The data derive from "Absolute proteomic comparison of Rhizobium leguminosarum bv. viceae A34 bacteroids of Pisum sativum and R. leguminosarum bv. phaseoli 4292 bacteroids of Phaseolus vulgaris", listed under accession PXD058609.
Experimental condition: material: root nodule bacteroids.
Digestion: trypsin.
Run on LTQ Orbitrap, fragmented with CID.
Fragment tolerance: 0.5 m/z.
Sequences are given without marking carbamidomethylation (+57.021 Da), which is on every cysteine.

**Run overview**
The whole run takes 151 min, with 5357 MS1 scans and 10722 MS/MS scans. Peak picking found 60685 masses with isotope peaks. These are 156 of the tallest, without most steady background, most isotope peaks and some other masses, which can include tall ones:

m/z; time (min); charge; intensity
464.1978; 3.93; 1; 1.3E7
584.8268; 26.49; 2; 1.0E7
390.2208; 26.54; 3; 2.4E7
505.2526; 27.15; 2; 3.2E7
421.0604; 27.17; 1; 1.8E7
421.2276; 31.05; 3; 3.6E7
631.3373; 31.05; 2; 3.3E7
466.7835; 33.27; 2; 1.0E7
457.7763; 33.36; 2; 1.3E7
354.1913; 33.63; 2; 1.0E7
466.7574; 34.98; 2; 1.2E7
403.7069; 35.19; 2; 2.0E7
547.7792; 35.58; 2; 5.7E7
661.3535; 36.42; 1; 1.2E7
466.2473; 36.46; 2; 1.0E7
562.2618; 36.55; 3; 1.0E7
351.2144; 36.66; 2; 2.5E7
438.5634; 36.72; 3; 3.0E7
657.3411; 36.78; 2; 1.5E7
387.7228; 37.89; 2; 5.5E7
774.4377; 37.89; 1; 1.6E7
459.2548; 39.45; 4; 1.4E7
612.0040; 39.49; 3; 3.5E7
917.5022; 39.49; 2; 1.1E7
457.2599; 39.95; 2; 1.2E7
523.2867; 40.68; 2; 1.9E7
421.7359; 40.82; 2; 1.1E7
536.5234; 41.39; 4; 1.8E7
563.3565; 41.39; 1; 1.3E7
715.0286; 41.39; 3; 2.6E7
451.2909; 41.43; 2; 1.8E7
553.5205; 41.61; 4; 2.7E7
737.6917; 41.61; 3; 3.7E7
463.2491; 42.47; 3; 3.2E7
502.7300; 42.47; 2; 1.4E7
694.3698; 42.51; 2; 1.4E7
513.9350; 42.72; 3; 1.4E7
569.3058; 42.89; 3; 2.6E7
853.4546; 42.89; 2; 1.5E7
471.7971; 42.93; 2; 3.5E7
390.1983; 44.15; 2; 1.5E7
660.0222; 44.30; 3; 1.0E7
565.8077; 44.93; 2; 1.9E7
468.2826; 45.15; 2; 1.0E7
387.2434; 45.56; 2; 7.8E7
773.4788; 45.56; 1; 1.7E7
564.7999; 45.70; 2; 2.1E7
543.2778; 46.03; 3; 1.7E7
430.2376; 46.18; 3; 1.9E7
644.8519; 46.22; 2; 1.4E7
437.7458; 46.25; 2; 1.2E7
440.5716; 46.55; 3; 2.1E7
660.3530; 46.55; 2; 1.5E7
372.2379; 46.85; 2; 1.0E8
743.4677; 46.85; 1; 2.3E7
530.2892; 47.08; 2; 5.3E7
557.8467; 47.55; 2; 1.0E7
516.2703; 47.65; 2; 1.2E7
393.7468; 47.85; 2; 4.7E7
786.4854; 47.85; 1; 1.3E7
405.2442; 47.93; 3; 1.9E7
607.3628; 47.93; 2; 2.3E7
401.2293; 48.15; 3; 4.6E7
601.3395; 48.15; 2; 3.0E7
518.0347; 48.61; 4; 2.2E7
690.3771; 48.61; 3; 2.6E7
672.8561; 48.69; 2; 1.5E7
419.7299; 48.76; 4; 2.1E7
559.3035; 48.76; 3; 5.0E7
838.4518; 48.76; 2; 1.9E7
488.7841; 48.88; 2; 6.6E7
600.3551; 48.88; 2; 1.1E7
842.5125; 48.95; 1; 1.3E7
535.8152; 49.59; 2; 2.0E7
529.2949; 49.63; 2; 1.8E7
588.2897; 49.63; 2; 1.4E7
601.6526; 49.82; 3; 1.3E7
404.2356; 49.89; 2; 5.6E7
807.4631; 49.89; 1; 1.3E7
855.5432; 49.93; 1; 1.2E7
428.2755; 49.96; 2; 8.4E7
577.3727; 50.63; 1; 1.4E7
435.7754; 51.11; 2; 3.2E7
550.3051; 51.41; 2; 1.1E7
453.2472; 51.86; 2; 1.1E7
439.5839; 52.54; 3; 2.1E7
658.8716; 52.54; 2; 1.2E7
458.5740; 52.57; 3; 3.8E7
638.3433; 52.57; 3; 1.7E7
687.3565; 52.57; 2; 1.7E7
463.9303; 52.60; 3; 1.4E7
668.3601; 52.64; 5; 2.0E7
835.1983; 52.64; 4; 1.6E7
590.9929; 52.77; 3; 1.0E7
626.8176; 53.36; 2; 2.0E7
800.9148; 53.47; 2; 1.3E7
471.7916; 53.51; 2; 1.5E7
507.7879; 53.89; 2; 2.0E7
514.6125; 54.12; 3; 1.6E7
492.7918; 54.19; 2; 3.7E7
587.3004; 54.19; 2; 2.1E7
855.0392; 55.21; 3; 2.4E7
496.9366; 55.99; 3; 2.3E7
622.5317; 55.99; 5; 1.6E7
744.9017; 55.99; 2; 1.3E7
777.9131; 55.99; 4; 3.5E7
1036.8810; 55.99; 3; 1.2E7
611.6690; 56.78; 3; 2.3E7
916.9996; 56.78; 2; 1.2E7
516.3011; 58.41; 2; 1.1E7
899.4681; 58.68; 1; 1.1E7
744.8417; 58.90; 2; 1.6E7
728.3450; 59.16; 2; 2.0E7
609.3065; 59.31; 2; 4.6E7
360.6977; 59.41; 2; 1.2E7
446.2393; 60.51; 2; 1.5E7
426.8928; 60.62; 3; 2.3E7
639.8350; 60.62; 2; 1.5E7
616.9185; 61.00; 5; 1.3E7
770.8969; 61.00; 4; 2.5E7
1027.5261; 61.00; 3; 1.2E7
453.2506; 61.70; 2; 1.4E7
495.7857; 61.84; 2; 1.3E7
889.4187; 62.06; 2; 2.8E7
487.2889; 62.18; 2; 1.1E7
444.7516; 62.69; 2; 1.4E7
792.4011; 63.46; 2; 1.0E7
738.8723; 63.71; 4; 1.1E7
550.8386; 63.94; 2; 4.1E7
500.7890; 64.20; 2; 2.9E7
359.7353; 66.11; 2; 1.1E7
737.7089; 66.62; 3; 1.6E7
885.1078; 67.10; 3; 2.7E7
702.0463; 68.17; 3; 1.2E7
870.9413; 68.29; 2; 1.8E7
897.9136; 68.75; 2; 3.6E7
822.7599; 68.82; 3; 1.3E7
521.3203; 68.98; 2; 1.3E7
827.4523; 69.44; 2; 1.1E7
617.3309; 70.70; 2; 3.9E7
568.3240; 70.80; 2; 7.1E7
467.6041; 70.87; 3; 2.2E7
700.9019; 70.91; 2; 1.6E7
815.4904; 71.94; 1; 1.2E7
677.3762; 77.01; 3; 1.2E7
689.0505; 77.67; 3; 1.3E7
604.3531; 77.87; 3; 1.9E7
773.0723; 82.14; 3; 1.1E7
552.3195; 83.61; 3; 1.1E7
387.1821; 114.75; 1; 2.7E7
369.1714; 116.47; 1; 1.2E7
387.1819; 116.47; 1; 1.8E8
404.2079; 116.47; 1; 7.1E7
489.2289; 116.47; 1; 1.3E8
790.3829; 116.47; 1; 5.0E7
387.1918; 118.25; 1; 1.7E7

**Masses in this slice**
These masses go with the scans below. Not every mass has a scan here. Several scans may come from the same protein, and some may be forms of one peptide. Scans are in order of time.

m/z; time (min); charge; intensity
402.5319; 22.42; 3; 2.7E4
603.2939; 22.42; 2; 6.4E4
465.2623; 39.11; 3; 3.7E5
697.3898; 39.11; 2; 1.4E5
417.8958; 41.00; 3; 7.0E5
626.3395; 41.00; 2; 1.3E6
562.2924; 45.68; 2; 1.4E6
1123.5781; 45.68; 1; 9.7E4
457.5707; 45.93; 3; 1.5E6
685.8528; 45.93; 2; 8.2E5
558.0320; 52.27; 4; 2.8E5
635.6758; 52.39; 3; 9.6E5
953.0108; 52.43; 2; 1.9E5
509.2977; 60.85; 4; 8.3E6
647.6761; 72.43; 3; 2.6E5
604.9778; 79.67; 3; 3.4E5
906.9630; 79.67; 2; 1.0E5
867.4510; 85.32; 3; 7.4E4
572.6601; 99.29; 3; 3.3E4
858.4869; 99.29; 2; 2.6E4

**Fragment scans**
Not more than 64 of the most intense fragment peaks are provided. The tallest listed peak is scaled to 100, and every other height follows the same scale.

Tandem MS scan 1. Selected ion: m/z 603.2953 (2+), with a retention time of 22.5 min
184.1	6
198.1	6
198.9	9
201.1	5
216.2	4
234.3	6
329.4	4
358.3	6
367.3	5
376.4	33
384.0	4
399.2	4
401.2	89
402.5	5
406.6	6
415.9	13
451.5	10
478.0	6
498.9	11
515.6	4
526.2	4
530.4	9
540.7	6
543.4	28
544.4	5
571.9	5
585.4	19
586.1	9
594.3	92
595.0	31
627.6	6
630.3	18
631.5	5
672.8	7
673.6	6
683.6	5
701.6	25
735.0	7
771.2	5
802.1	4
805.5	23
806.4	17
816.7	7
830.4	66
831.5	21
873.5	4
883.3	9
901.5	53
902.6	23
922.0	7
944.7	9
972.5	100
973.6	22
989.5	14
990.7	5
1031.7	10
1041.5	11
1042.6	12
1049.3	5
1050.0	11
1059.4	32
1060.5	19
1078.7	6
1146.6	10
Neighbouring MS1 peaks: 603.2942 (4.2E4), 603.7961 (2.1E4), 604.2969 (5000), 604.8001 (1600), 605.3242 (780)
Call: REDAASAEAASK (confident, 99%)
Protein: Peptide chain release factor 2 (prfB, A0A444I3V7)
Assigned peaks:
184.1	6	?
198.1	6	?
198.9	9	?
201.1	5	?
216.2	4	y2-H2O+
234.3	6	y2+
329.4	4	?
358.3	6	y4-H2O+
367.3	5	?
376.4	33	y4+
384.0	4	?
399.2	4	?
401.2	89	b3+
402.5	5	?
406.6	6	?
415.9	13	b8++
451.5	10	b9++
478.0	6	?
498.9	11	?
515.6	4	?
526.2	4	b5-NH3+
530.4	9	b11++
540.7	6	?
543.4	28	b5+
544.4	5	b5+ iso1
571.9	5	?
585.4	19	?
586.1	9	?
594.3	92	precursor-H2O++
595.0	31	?
627.6	6	?
630.3	18	b6+
631.5	5	?
672.8	7	?
673.6	6	?
683.6	5	?
701.6	25	?
735.0	7	?
771.2	5	?
802.1	4	?
805.5	23	y9+
806.4	17	?
816.7	7	?
830.4	66	b8+
831.5	21	b8+ iso1
873.5	4	a9+
883.3	9	?
901.5	53	b9+
902.6	23	b9+ iso1
922.0	7	?
944.7	9	?
972.5	100	b10+
973.6	22	b10+ iso1
989.5	14	?
990.7	5	?
1031.7	10	?
1041.5	11	b11-H2O+
1042.6	12	?
1049.3	5	?
1050.0	11	?
1059.4	32	b11+
1060.5	19	b11+ iso1
1078.7	6	?
1146.6	10	?

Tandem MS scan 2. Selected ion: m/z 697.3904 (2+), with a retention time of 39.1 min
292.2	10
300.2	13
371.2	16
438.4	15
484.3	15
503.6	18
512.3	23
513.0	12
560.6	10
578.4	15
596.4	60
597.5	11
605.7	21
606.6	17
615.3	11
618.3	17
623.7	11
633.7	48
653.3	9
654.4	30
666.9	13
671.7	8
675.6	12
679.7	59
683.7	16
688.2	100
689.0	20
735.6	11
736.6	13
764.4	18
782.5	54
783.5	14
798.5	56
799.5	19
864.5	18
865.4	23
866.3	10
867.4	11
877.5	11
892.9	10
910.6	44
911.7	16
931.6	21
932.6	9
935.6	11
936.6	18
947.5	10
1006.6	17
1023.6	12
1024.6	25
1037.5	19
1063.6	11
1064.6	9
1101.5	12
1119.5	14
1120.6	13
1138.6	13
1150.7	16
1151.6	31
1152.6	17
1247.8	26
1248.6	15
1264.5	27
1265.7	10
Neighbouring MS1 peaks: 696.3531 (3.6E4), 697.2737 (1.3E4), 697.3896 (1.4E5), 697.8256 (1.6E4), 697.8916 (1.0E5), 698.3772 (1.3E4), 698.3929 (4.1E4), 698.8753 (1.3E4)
Call: ALADIKADGTYKK (confident, 99%)
Protein: L-cystine-binding protein TcyA (tcyA, A0A2K9Z9M3)
Assigned peaks:
292.2	10	?
300.2	13	?
371.2	16	b4+
438.4	15	y3+
484.3	15	b5+
503.6	18	?
512.3	23	?
513.0	12	?
560.6	10	?
578.4	15	y5-H2O+
596.4	60	y5+
597.5	11	y5+ iso1
605.7	21	?
606.6	17	?
615.3	11	?
618.3	17	?
623.7	11	?
633.7	48	?
653.3	9	?
654.4	30	?
666.9	13	?
671.7	8	?
675.6	12	?
679.7	59	?
683.7	16	?
688.2	100	precursor-H2O++
689.0	20	?
735.6	11	?
736.6	13	?
764.4	18	?
782.5	54	y7+
783.5	14	y7+ iso1
798.5	56	b8+
799.5	19	b8+ iso1
864.5	18	?
865.4	23	?
866.3	10	?
867.4	11	?
877.5	11	?
892.9	10	?
910.6	44	y8+
911.7	16	y8+ iso1
931.6	21	?
932.6	9	?
935.6	11	?
936.6	18	?
947.5	10	?
1006.6	17	y9-NH3+
1023.6	12	y9+
1024.6	25	?
1037.5	19	?
1063.6	11	?
1064.6	9	?
1101.5	12	?
1119.5	14	b11+
1120.6	13	b11+ iso1
1138.6	13	y10+
1150.7	16	?
1151.6	31	?
1152.6	17	?
1247.8	26	b12+
1248.6	15	b12+ iso1
1264.5	27	?
1265.7	10	?

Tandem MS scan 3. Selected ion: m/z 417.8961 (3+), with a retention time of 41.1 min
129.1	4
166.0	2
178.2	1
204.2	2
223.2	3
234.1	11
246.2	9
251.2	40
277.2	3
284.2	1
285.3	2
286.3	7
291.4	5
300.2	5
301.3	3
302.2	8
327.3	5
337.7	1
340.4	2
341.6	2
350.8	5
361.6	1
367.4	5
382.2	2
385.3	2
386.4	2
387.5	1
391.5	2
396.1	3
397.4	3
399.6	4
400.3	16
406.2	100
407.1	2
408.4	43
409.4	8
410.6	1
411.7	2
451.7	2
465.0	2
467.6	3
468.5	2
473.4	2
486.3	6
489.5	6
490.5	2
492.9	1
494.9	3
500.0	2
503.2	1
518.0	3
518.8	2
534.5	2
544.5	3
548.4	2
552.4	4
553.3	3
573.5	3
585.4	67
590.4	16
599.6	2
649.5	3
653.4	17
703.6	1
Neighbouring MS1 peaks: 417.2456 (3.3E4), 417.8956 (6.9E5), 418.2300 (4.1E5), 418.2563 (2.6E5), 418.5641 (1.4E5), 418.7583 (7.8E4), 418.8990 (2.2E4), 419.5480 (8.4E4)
Call: KAAQSLTSNFGK (probable, 90%)
Protein: L-cystine-binding protein TcyA (tcyA, A0A2K9Z9M3)
Assigned peaks:
129.1	4	?
166.0	2	?
178.2	1	?
204.2	2	?
223.2	3	?
234.1	11	?
246.2	9	?
251.2	40	?
277.2	3	?
284.2	1	?
285.3	2	?
286.3	7	?
291.4	5	?
300.2	5	b6++
301.3	3	?
302.2	8	?
327.3	5	y6++
337.7	1	?
340.4	2	?
341.6	2	?
350.8	5	b7++
361.6	1	?
367.4	5	?
382.2	2	?
385.3	2	?
386.4	2	?
387.5	1	?
391.5	2	?
396.1	3	?
397.4	3	?
399.6	4	?
400.3	16	?
406.2	100	?
407.1	2	?
408.4	43	?
409.4	8	?
410.6	1	?
411.7	2	?
451.7	2	?
465.0	2	?
467.6	3	?
468.5	2	?
473.4	2	?
486.3	6	b5+
489.5	6	?
490.5	2	?
492.9	1	?
494.9	3	?
500.0	2	?
503.2	1	?
518.0	3	?
518.8	2	?
534.5	2	?
544.5	3	?
548.4	2	?
552.4	4	y5+
553.3	3	?
573.5	3	?
585.4	67	?
590.4	16	?
599.6	2	?
649.5	3	?
653.4	17	y6+
703.6	1	?

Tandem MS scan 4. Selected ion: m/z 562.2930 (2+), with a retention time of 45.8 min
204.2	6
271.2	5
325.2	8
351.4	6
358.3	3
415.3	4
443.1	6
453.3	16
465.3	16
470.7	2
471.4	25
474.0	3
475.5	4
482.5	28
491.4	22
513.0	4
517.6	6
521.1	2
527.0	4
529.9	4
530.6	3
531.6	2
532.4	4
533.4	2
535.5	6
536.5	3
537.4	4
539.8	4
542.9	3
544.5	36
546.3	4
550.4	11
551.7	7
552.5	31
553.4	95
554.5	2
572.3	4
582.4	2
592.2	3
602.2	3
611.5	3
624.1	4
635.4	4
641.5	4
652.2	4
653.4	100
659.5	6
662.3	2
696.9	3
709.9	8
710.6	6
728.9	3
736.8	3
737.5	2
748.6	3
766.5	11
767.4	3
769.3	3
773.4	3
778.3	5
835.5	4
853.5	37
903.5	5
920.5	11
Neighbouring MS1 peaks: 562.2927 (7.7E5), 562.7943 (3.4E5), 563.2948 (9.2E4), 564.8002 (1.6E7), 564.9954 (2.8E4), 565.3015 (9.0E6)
Relative to scan 3, the neutral mass is about 128.10 Da lighter. The peaks in common include that scan's y5+ and y6+. Shifted by that mass: that scan's b5+ to 358.3 (b4+ here).
Call: AAQSLTSNFGK (confident, 99%)
Protein: L-cystine-binding protein TcyA (tcyA, A0A2K9Z9M3)
Assigned peaks:
204.2	6	y2+
271.2	5	b3+
325.2	8	?
351.4	6	y3+
358.3	3	b4+
415.3	4	?
443.1	6	?
453.3	16	b5-H2O+
465.3	16	y4+
470.7	2	?
471.4	25	b5+
474.0	3	?
475.5	4	?
482.5	28	y9-H2O++
491.4	22	y9++
513.0	4	?
517.6	6	?
521.1	2	?
527.0	4	?
529.9	4	?
530.6	3	?
531.6	2	?
532.4	4	?
533.4	2	?
535.5	6	?
536.5	3	?
537.4	4	?
539.8	4	?
542.9	3	?
544.5	36	?
546.3	4	?
550.4	11	?
551.7	7	?
552.5	31	y5+
553.4	95	precursor-H2O++
554.5	2	?
572.3	4	b6+
582.4	2	?
592.2	3	?
602.2	3	?
611.5	3	?
624.1	4	?
635.4	4	y6-H2O+
641.5	4	?
652.2	4	?
653.4	100	y6+
659.5	6	b7+
662.3	2	?
696.9	3	?
709.9	8	?
710.6	6	?
728.9	3	?
736.8	3	?
737.5	2	?
748.6	3	?
766.5	11	y7+
767.4	3	y7+ iso1
769.3	3	?
773.4	3	b8+
778.3	5	?
835.5	4	y8-H2O+
853.5	37	y8+
903.5	5	b9-NH3+
920.5	11	b9+

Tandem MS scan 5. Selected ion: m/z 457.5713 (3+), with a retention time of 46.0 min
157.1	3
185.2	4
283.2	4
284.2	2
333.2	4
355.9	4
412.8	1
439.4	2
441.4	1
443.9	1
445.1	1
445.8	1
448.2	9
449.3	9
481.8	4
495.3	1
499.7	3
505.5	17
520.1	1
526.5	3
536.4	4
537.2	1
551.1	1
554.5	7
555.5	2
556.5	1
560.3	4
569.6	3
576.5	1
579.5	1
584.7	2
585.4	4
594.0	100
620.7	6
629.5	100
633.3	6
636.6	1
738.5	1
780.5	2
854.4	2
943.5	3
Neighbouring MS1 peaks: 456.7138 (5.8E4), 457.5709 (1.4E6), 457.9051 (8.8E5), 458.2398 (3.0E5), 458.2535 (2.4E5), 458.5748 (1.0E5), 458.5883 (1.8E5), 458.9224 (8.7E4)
Call: IADKYFGQDVSK (confident, 99%)
Protein: L-cystine-binding protein TcyA (tcyA, A0A2K9Z9M3)
Assigned peaks:
157.1	3	a2+
185.2	4	b2+
283.2	4	?
284.2	2	?
333.2	4	y3+
355.9	4	?
412.8	1	?
439.4	2	?
441.4	1	?
443.9	1	?
445.1	1	?
445.8	1	?
448.2	9	y4+
449.3	9	?
481.8	4	?
495.3	1	?
499.7	3	?
505.5	17	?
520.1	1	?
526.5	3	?
536.4	4	y9++
537.2	1	?
551.1	1	?
554.5	7	?
555.5	2	?
556.5	1	?
560.3	4	b10-H2O++
569.6	3	b10++
576.5	1	?
579.5	1	?
584.7	2	?
585.4	4	?
594.0	100	y10++
620.7	6	?
629.5	100	y11++
633.3	6	y6+
636.6	1	?
738.5	1	?
780.5	2	y7+
854.4	2	?
943.5	3	y8+

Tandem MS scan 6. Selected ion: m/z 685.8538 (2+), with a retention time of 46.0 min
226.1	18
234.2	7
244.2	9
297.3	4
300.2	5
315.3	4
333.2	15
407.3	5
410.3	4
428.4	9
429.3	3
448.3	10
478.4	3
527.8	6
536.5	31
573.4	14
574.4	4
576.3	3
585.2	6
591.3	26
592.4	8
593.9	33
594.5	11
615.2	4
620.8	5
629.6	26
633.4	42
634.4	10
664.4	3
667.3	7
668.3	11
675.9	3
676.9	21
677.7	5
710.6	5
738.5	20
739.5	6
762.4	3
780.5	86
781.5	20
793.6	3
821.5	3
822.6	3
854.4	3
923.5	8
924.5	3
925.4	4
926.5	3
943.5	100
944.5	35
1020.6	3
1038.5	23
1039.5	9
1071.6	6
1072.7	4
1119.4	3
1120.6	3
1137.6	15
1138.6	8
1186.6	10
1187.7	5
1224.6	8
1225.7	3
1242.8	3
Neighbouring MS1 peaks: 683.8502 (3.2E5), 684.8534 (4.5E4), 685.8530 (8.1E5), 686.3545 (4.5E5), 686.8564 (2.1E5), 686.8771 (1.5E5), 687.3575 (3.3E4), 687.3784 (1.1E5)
Same neutral mass as scan 5, at another charge and at about the same time. Shared peaks include scan 5's y3+, y4+, y6+, y7+, y8+, y9++, y10++ and y11++.
Call: IADKYFGQDVSK (confident, 99%)
Protein: L-cystine-binding protein TcyA (tcyA, A0A2K9Z9M3)
Assigned peaks:
226.1	18	?
234.2	7	y2+
244.2	9	?
297.3	4	?
300.2	5	b3+
315.3	4	y3-H2O+
333.2	15	y3+
407.3	5	?
410.3	4	b4-H2O+
428.4	9	b4+
429.3	3	b4+ iso1
448.3	10	y4+
478.4	3	?
527.8	6	?
536.5	31	y9++
573.4	14	b5-H2O+
574.4	4	?
576.3	3	y5+
585.2	6	?
591.3	26	b5+
592.4	8	b5+ iso1
593.9	33	y10++
594.5	11	?
615.2	4	?
620.8	5	?
629.6	26	y11++
633.4	42	y6+
634.4	10	y6+ iso1
664.4	3	?
667.3	7	?
668.3	11	?
675.9	3	?
676.9	21	precursor-H2O++
677.7	5	?
710.6	5	?
738.5	20	b6+
739.5	6	b6+ iso1
762.4	3	y7-H2O+
780.5	86	y7+
781.5	20	y7+ iso1
793.6	3	?
821.5	3	?
822.6	3	?
854.4	3	?
923.5	8	b8+
924.5	3	b8+ iso1
925.4	4	y8-H2O+
926.5	3	?
943.5	100	y8+
944.5	35	y8+ iso1
1020.6	3	b9-H2O+
1038.5	23	b9+
1039.5	9	b9+ iso1
1071.6	6	y9+
1072.7	4	y9+ iso1
1119.4	3	?
1120.6	3	b10-NH3+
1137.6	15	b10+
1138.6	8	b10+ iso1
1186.6	10	y10+
1187.7	5	y10+ iso1
1224.6	8	b11+
1225.7	3	b11+ iso1
1242.8	3	?

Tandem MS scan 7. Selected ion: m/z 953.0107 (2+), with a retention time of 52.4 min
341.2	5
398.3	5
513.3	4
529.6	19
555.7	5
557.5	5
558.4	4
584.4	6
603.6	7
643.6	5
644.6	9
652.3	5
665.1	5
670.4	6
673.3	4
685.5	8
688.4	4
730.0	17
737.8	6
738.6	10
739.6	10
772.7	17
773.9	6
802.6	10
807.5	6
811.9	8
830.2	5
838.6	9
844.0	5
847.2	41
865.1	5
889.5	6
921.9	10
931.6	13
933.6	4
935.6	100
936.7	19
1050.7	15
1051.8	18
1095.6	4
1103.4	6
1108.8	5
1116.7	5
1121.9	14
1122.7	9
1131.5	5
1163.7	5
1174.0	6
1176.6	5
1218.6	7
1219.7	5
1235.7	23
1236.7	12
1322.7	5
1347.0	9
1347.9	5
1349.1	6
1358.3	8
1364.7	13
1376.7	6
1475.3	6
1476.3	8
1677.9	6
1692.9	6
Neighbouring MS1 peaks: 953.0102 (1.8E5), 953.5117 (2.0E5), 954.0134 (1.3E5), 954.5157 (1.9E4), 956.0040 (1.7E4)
Call: IVAEQENADYSGVIIRK (confident, 99%)
Protein: L-cystine-binding protein TcyA (tcyA, A0A2K9Z9M3)
Assigned peaks:
341.2	5	?
398.3	5	y3-H2O+
513.3	4	a5+
529.6	19	y4+
555.7	5	?
557.5	5	?
558.4	4	?
584.4	6	?
603.6	7	?
643.6	5	?
644.6	9	?
652.3	5	b6-H2O+
665.1	5	?
670.4	6	b6+
673.3	4	?
685.5	8	y6+
688.4	4	?
730.0	17	?
737.8	6	?
738.6	10	?
739.6	10	?
772.7	17	y7+
773.9	6	?
802.6	10	y14-H2O++
807.5	6	?
811.9	8	y14++
830.2	5	?
838.6	9	?
844.0	5	?
847.2	41	y15++
865.1	5	?
889.5	6	?
921.9	10	?
931.6	13	?
933.6	4	?
935.6	100	y8+
936.7	19	y8+ iso1
1050.7	15	y9+
1051.8	18	?
1095.6	4	?
1103.4	6	?
1108.8	5	?
1116.7	5	b10-NH3+
1121.9	14	y10+
1122.7	9	y10+ iso1
1131.5	5	?
1163.7	5	?
1174.0	6	?
1176.6	5	?
1218.6	7	y11-NH3+
1219.7	5	y11-NH3+ iso1
1235.7	23	y11+
1236.7	12	y11+ iso1
1322.7	5	?
1347.0	9	?
1347.9	5	?
1349.1	6	?
1358.3	8	?
1364.7	13	y12+
1376.7	6	b13+
1475.3	6	?
1476.3	8	?
1677.9	6	?
1692.9	6	y15+

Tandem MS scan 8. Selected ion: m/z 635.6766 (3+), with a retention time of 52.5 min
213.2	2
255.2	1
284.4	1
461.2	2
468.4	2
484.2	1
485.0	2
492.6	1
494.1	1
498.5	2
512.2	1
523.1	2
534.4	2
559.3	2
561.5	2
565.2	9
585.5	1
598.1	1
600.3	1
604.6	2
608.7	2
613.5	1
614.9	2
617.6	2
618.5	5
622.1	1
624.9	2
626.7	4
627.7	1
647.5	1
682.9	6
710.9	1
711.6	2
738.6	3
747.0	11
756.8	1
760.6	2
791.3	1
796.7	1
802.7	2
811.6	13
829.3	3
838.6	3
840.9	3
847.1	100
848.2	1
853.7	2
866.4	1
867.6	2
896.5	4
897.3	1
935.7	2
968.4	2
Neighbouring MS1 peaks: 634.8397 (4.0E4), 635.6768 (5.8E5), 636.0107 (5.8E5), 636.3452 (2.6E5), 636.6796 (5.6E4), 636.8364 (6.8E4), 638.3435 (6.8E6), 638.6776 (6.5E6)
Same neutral mass as scan 7, in a different charge state and at about the same time. The peaks in common include that scan's y8+, y14++ and y15++.
Call: IVAEQENADYSGVIIRK (confident, 99%)
Protein: L-cystine-binding protein TcyA (tcyA, A0A2K9Z9M3)
Assigned peaks:
213.2	2	?
255.2	1	?
284.4	1	?
461.2	2	?
468.4	2	?
484.2	1	?
485.0	2	?
492.6	1	?
494.1	1	?
498.5	2	y13+++
512.2	1	?
523.1	2	?
534.4	2	?
559.3	2	?
561.5	2	?
565.2	9	y15+++
585.5	1	?
598.1	1	?
600.3	1	?
604.6	2	?
608.7	2	?
613.5	1	?
614.9	2	?
617.6	2	?
618.5	5	y11++
622.1	1	?
624.9	2	?
626.7	4	?
627.7	1	?
647.5	1	?
682.9	6	y12++
710.9	1	?
711.6	2	?
738.6	3	?
747.0	11	y13++
756.8	1	?
760.6	2	?
791.3	1	?
796.7	1	?
802.7	2	?
811.6	13	y14++
829.3	3	?
838.6	3	?
840.9	3	?
847.1	100	y15++
848.2	1	?
853.7	2	?
866.4	1	?
867.6	2	?
896.5	4	y16++
897.3	1	?
935.7	2	y8+
968.4	2	?

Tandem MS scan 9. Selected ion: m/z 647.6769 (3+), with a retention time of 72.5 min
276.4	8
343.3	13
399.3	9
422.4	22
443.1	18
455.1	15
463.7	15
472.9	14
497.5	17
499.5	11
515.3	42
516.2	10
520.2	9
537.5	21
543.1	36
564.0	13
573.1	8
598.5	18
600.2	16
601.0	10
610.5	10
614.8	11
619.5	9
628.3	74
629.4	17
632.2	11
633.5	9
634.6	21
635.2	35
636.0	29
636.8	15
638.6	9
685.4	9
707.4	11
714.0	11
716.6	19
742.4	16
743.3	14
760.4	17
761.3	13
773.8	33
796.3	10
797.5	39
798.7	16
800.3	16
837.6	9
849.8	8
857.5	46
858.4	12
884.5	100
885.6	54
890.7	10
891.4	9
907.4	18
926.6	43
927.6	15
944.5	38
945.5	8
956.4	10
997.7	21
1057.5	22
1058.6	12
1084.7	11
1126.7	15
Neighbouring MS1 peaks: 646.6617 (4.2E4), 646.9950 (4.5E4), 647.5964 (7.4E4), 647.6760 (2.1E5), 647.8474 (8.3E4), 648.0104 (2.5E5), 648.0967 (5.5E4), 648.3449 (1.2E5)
Call: RADATINDSLSFLDFKK (confident, 99%)
Protein: L-cystine-binding protein TcyA (tcyA, A0A2K9Z9M3)
Assigned peaks:
276.4	8	?
343.3	13	b3+
399.3	9	y6++
422.4	22	y3+
443.1	18	?
455.1	15	?
463.7	15	?
472.9	14	b9++
497.5	17	?
499.5	11	y8++
515.3	42	b5+
516.2	10	b5+ iso1
520.2	9	?
537.5	21	y4+
543.1	36	y9++
564.0	13	b11-H2O++
573.1	8	b11++
598.5	18	?
600.2	16	?
601.0	10	?
610.5	10	?
614.8	11	?
619.5	9	?
628.3	74	b6+
629.4	17	b6+ iso1
632.2	11	?
633.5	9	?
634.6	21	?
635.2	35	?
636.0	29	?
636.8	15	?
638.6	9	?
685.4	9	?
707.4	11	?
714.0	11	y12++
716.6	19	?
742.4	16	b7+
743.3	14	?
760.4	17	b14++
761.3	13	?
773.8	33	?
796.3	10	?
797.5	39	y6+
798.7	16	y6+ iso1
800.3	16	y14++
837.6	9	?
849.8	8	?
857.5	46	b8+ or y15++
858.4	12	?
884.5	100	y7+
885.6	54	y7+ iso1
890.7	10	?
891.4	9	?
907.4	18	?
926.6	43	?
927.6	15	?
944.5	38	b9+
945.5	8	b9+ iso1
956.4	10	?
997.7	21	y8+
1057.5	22	b10+
1058.6	12	b10+ iso1
1084.7	11	y9+
1126.7	15	?

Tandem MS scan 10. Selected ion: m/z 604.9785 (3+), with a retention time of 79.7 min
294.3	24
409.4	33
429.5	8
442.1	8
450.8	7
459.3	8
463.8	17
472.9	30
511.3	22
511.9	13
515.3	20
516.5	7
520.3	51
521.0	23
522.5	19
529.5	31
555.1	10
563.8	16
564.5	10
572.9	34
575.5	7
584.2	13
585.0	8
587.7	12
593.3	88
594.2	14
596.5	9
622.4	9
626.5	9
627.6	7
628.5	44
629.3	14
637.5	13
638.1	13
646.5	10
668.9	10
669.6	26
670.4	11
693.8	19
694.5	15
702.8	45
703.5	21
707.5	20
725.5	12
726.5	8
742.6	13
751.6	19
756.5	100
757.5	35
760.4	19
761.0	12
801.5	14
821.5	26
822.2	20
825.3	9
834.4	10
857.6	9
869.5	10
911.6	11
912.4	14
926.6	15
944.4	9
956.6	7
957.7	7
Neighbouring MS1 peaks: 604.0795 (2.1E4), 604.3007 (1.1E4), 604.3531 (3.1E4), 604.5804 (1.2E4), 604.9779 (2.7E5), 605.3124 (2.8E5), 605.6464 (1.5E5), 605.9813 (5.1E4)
Against scan 9, the neutral mass is about 128.10 Da lighter. Shared peaks include scan 9's b5+, b6+, b7+, b9++ and b11++. Shifted by that mass: scan 9's y3+ to 294.3 (y2+ here), y4+ to 409.4 (y3+ here), y6+ to 669.6 (y5+ here), y7+ to 756.5 (y6+ here), y8+ to 869.5 (y7+ here).
Call: RADATINDSLSFLDFK (confident, 99%)
Protein: L-cystine-binding protein TcyA (tcyA, A0A2K9Z9M3)
Assigned peaks:
294.3	24	y2+
409.4	33	y3+
429.5	8	b8++
442.1	8	?
450.8	7	?
459.3	8	?
463.8	17	?
472.9	30	b9++
511.3	22	?
511.9	13	?
515.3	20	b5+
516.5	7	?
520.3	51	b10-H2O++
521.0	23	?
522.5	19	y4+
529.5	31	b10++
555.1	10	?
563.8	16	?
564.5	10	?
572.9	34	b11++
575.5	7	?
584.2	13	?
585.0	8	?
587.7	12	?
593.3	88	y10++
594.2	14	?
596.5	9	?
622.4	9	?
626.5	9	?
627.6	7	?
628.5	44	b6+
629.3	14	b6+ iso1
637.5	13	?
638.1	13	?
646.5	10	b12++
668.9	10	?
669.6	26	y5+
670.4	11	y5+ iso1
693.8	19	?
694.5	15	?
702.8	45	b13++
703.5	21	?
707.5	20	?
725.5	12	b7-NH3+
726.5	8	?
742.6	13	b7+
751.6	19	?
756.5	100	y6+
757.5	35	y6+ iso1
760.4	19	?
761.0	12	?
801.5	14	?
821.5	26	?
822.2	20	?
825.3	9	?
834.4	10	b15++
857.6	9	b8+
869.5	10	y7+
911.6	11	?
912.4	14	?
926.6	15	?
944.4	9	?
956.6	7	y8+
957.7	7	?

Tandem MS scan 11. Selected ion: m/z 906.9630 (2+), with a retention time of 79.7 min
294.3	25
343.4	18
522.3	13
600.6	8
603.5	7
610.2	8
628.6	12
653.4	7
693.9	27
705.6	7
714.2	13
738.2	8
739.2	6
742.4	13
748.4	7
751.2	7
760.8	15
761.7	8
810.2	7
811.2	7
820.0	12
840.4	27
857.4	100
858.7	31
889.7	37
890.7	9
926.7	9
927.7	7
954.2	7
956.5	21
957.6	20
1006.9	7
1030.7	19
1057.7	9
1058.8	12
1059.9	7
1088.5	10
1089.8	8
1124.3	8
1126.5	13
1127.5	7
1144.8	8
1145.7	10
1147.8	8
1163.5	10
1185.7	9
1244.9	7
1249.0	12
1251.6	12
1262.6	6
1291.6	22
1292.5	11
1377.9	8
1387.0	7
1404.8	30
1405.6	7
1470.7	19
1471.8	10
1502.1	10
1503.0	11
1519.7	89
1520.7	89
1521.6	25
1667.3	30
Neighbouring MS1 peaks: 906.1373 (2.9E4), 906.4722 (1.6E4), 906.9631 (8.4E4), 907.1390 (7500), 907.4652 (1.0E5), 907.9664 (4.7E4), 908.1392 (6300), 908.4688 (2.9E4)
The same neutral mass as scan 10, in a different charge state and at about the same time. Shared peaks include that scan's b7+, b8+, y2+, y4+ and y8+.
Call: RADATINDSLSFLDFK (confident, 99%)
Protein: L-cystine-binding protein TcyA (tcyA, A0A2K9Z9M3)
Assigned peaks:
294.3	25	y2+
343.4	18	b3+
522.3	13	y4+
600.6	8	?
603.5	7	?
610.2	8	?
628.6	12	?
653.4	7	?
693.9	27	?
705.6	7	?
714.2	13	?
738.2	8	?
739.2	6	?
742.4	13	b7+
748.4	7	?
751.2	7	?
760.8	15	?
761.7	8	?
810.2	7	?
811.2	7	?
820.0	12	y15-H2O++
840.4	27	b8-NH3+
857.4	100	b8+
858.7	31	?
889.7	37	?
890.7	9	?
926.7	9	?
927.7	7	?
954.2	7	?
956.5	21	y8+
957.6	20	?
1006.9	7	?
1030.7	19	?
1057.7	9	?
1058.8	12	?
1059.9	7	?
1088.5	10	?
1089.8	8	?
1124.3	8	?
1126.5	13	b11-H2O+
1127.5	7	?
1144.8	8	b11+
1145.7	10	?
1147.8	8	?
1163.5	10	?
1185.7	9	y10+
1244.9	7	?
1249.0	12	?
1251.6	12	?
1262.6	6	?
1291.6	22	b12+
1292.5	11	b12+ iso1
1377.9	8	?
1387.0	7	?
1404.8	30	b13+
1405.6	7	b13+ iso1
1470.7	19	y13+
1471.8	10	y13+ iso1
1502.1	10	?
1503.0	11	?
1519.7	89	b14+
1520.7	89	b14+ iso1
1521.6	25	?
1667.3	30	?

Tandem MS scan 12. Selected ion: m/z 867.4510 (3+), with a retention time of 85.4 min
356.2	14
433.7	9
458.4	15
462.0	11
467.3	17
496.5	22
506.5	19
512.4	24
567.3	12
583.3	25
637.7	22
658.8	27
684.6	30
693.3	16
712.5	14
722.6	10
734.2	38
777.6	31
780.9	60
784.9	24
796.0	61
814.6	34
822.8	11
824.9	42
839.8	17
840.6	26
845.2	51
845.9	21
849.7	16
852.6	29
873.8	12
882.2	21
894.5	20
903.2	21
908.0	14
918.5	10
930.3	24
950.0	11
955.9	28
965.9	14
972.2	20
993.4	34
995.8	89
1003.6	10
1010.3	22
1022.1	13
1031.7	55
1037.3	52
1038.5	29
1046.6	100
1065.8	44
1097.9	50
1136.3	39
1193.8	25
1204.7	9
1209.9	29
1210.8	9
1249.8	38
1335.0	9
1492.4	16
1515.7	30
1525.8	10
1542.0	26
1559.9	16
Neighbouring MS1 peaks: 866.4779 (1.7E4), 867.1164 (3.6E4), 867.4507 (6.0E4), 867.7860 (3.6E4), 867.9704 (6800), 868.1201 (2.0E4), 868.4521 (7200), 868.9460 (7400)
Call: unknown

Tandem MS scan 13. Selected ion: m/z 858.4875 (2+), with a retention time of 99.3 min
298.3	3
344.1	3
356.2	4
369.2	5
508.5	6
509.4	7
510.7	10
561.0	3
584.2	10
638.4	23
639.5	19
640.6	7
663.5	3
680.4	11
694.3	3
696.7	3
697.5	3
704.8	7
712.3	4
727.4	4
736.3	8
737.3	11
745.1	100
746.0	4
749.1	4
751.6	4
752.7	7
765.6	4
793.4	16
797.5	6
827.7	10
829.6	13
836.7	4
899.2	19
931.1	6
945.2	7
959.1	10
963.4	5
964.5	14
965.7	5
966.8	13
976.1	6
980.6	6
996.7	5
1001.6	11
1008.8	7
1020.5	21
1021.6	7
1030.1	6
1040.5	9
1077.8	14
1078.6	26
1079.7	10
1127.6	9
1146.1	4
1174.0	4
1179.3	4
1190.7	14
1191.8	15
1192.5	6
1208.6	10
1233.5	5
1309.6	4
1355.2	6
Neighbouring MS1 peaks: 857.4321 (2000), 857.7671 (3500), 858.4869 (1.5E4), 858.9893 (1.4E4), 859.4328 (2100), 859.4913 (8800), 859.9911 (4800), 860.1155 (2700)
Call: IDPSILGGLVLEFSQK (confident, 99%)
Protein: Oligomycin sensitivity conferring protein (PHAVU_005G021000g, U5U060, Phaseolus vulgaris)
Assigned peaks:
298.3	3	a3+
344.1	3	?
356.2	4	?
369.2	5	?
508.5	6	b5-H2O+
509.4	7	y4+
510.7	10	?
561.0	3	?
584.2	10	?
638.4	23	y5+
639.5	19	?
640.6	7	?
663.5	3	?
680.4	11	?
694.3	3	?
696.7	3	?
697.5	3	?
704.8	7	?
712.3	4	?
727.4	4	?
736.3	8	?
737.3	11	?
745.1	100	?
746.0	4	?
749.1	4	?
751.6	4	y6+
752.7	7	?
765.6	4	?
793.4	16	?
797.5	6	?
827.7	10	?
829.6	13	?
836.7	4	?
899.2	19	?
931.1	6	?
945.2	7	?
959.1	10	?
963.4	5	?
964.5	14	?
965.7	5	?
966.8	13	?
976.1	6	?
980.6	6	?
996.7	5	?
1001.6	11	?
1008.8	7	?
1020.5	21	y9+
1021.6	7	y9+ iso1
1030.1	6	?
1040.5	9	?
1077.8	14	y10+
1078.6	26	b11+
1079.7	10	b11+ iso1
1127.6	9	?
1146.1	4	?
1174.0	4	?
1179.3	4	?
1190.7	14	y11+
1191.8	15	?
1192.5	6	?
1208.6	10	?
1233.5	5	?
1309.6	4	?
1355.2	6	?

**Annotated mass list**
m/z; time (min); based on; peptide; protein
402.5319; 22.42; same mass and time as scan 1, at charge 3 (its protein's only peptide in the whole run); REDAASAEAASK; prfB (rests on one peptide)
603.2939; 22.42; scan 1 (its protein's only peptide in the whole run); REDAASAEAASK; prfB (rests on one peptide)
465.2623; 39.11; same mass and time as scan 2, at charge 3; ALADIKADGTYKK; tcyA
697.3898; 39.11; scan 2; ALADIKADGTYKK; tcyA
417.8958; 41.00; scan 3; KAAQSLTSNFGK; tcyA
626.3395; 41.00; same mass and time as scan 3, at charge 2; KAAQSLTSNFGK; tcyA
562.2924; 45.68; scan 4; AAQSLTSNFGK; tcyA
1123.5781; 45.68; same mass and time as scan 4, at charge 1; AAQSLTSNFGK; tcyA
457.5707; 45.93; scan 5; IADKYFGQDVSK; tcyA
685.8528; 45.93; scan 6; IADKYFGQDVSK; tcyA
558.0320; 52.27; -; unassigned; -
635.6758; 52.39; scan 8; IVAEQENADYSGVIIRK; tcyA
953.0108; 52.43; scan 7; IVAEQENADYSGVIIRK; tcyA
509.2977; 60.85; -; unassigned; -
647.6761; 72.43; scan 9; RADATINDSLSFLDFKK; tcyA
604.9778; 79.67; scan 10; RADATINDSLSFLDFK; tcyA
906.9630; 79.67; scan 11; RADATINDSLSFLDFK; tcyA
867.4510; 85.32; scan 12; unassigned; -
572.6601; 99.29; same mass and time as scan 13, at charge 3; IDPSILGGLVLEFSQK; Oligomycin sensitivity conferring protein (U5U060)
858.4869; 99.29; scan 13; IDPSILGGLVLEFSQK; Oligomycin sensitivity conferring protein (U5U060)

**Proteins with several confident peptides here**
- Scans 2, 3, 4, 5, 6, 7, 8, 9, 10 and 11: 7 peptides of L-cystine-binding protein TcyA (tcyA, A0A2K9Z9M3). These scans cover residues 143-154, 180-196, 205-221 and 233-257 of its 257 residues.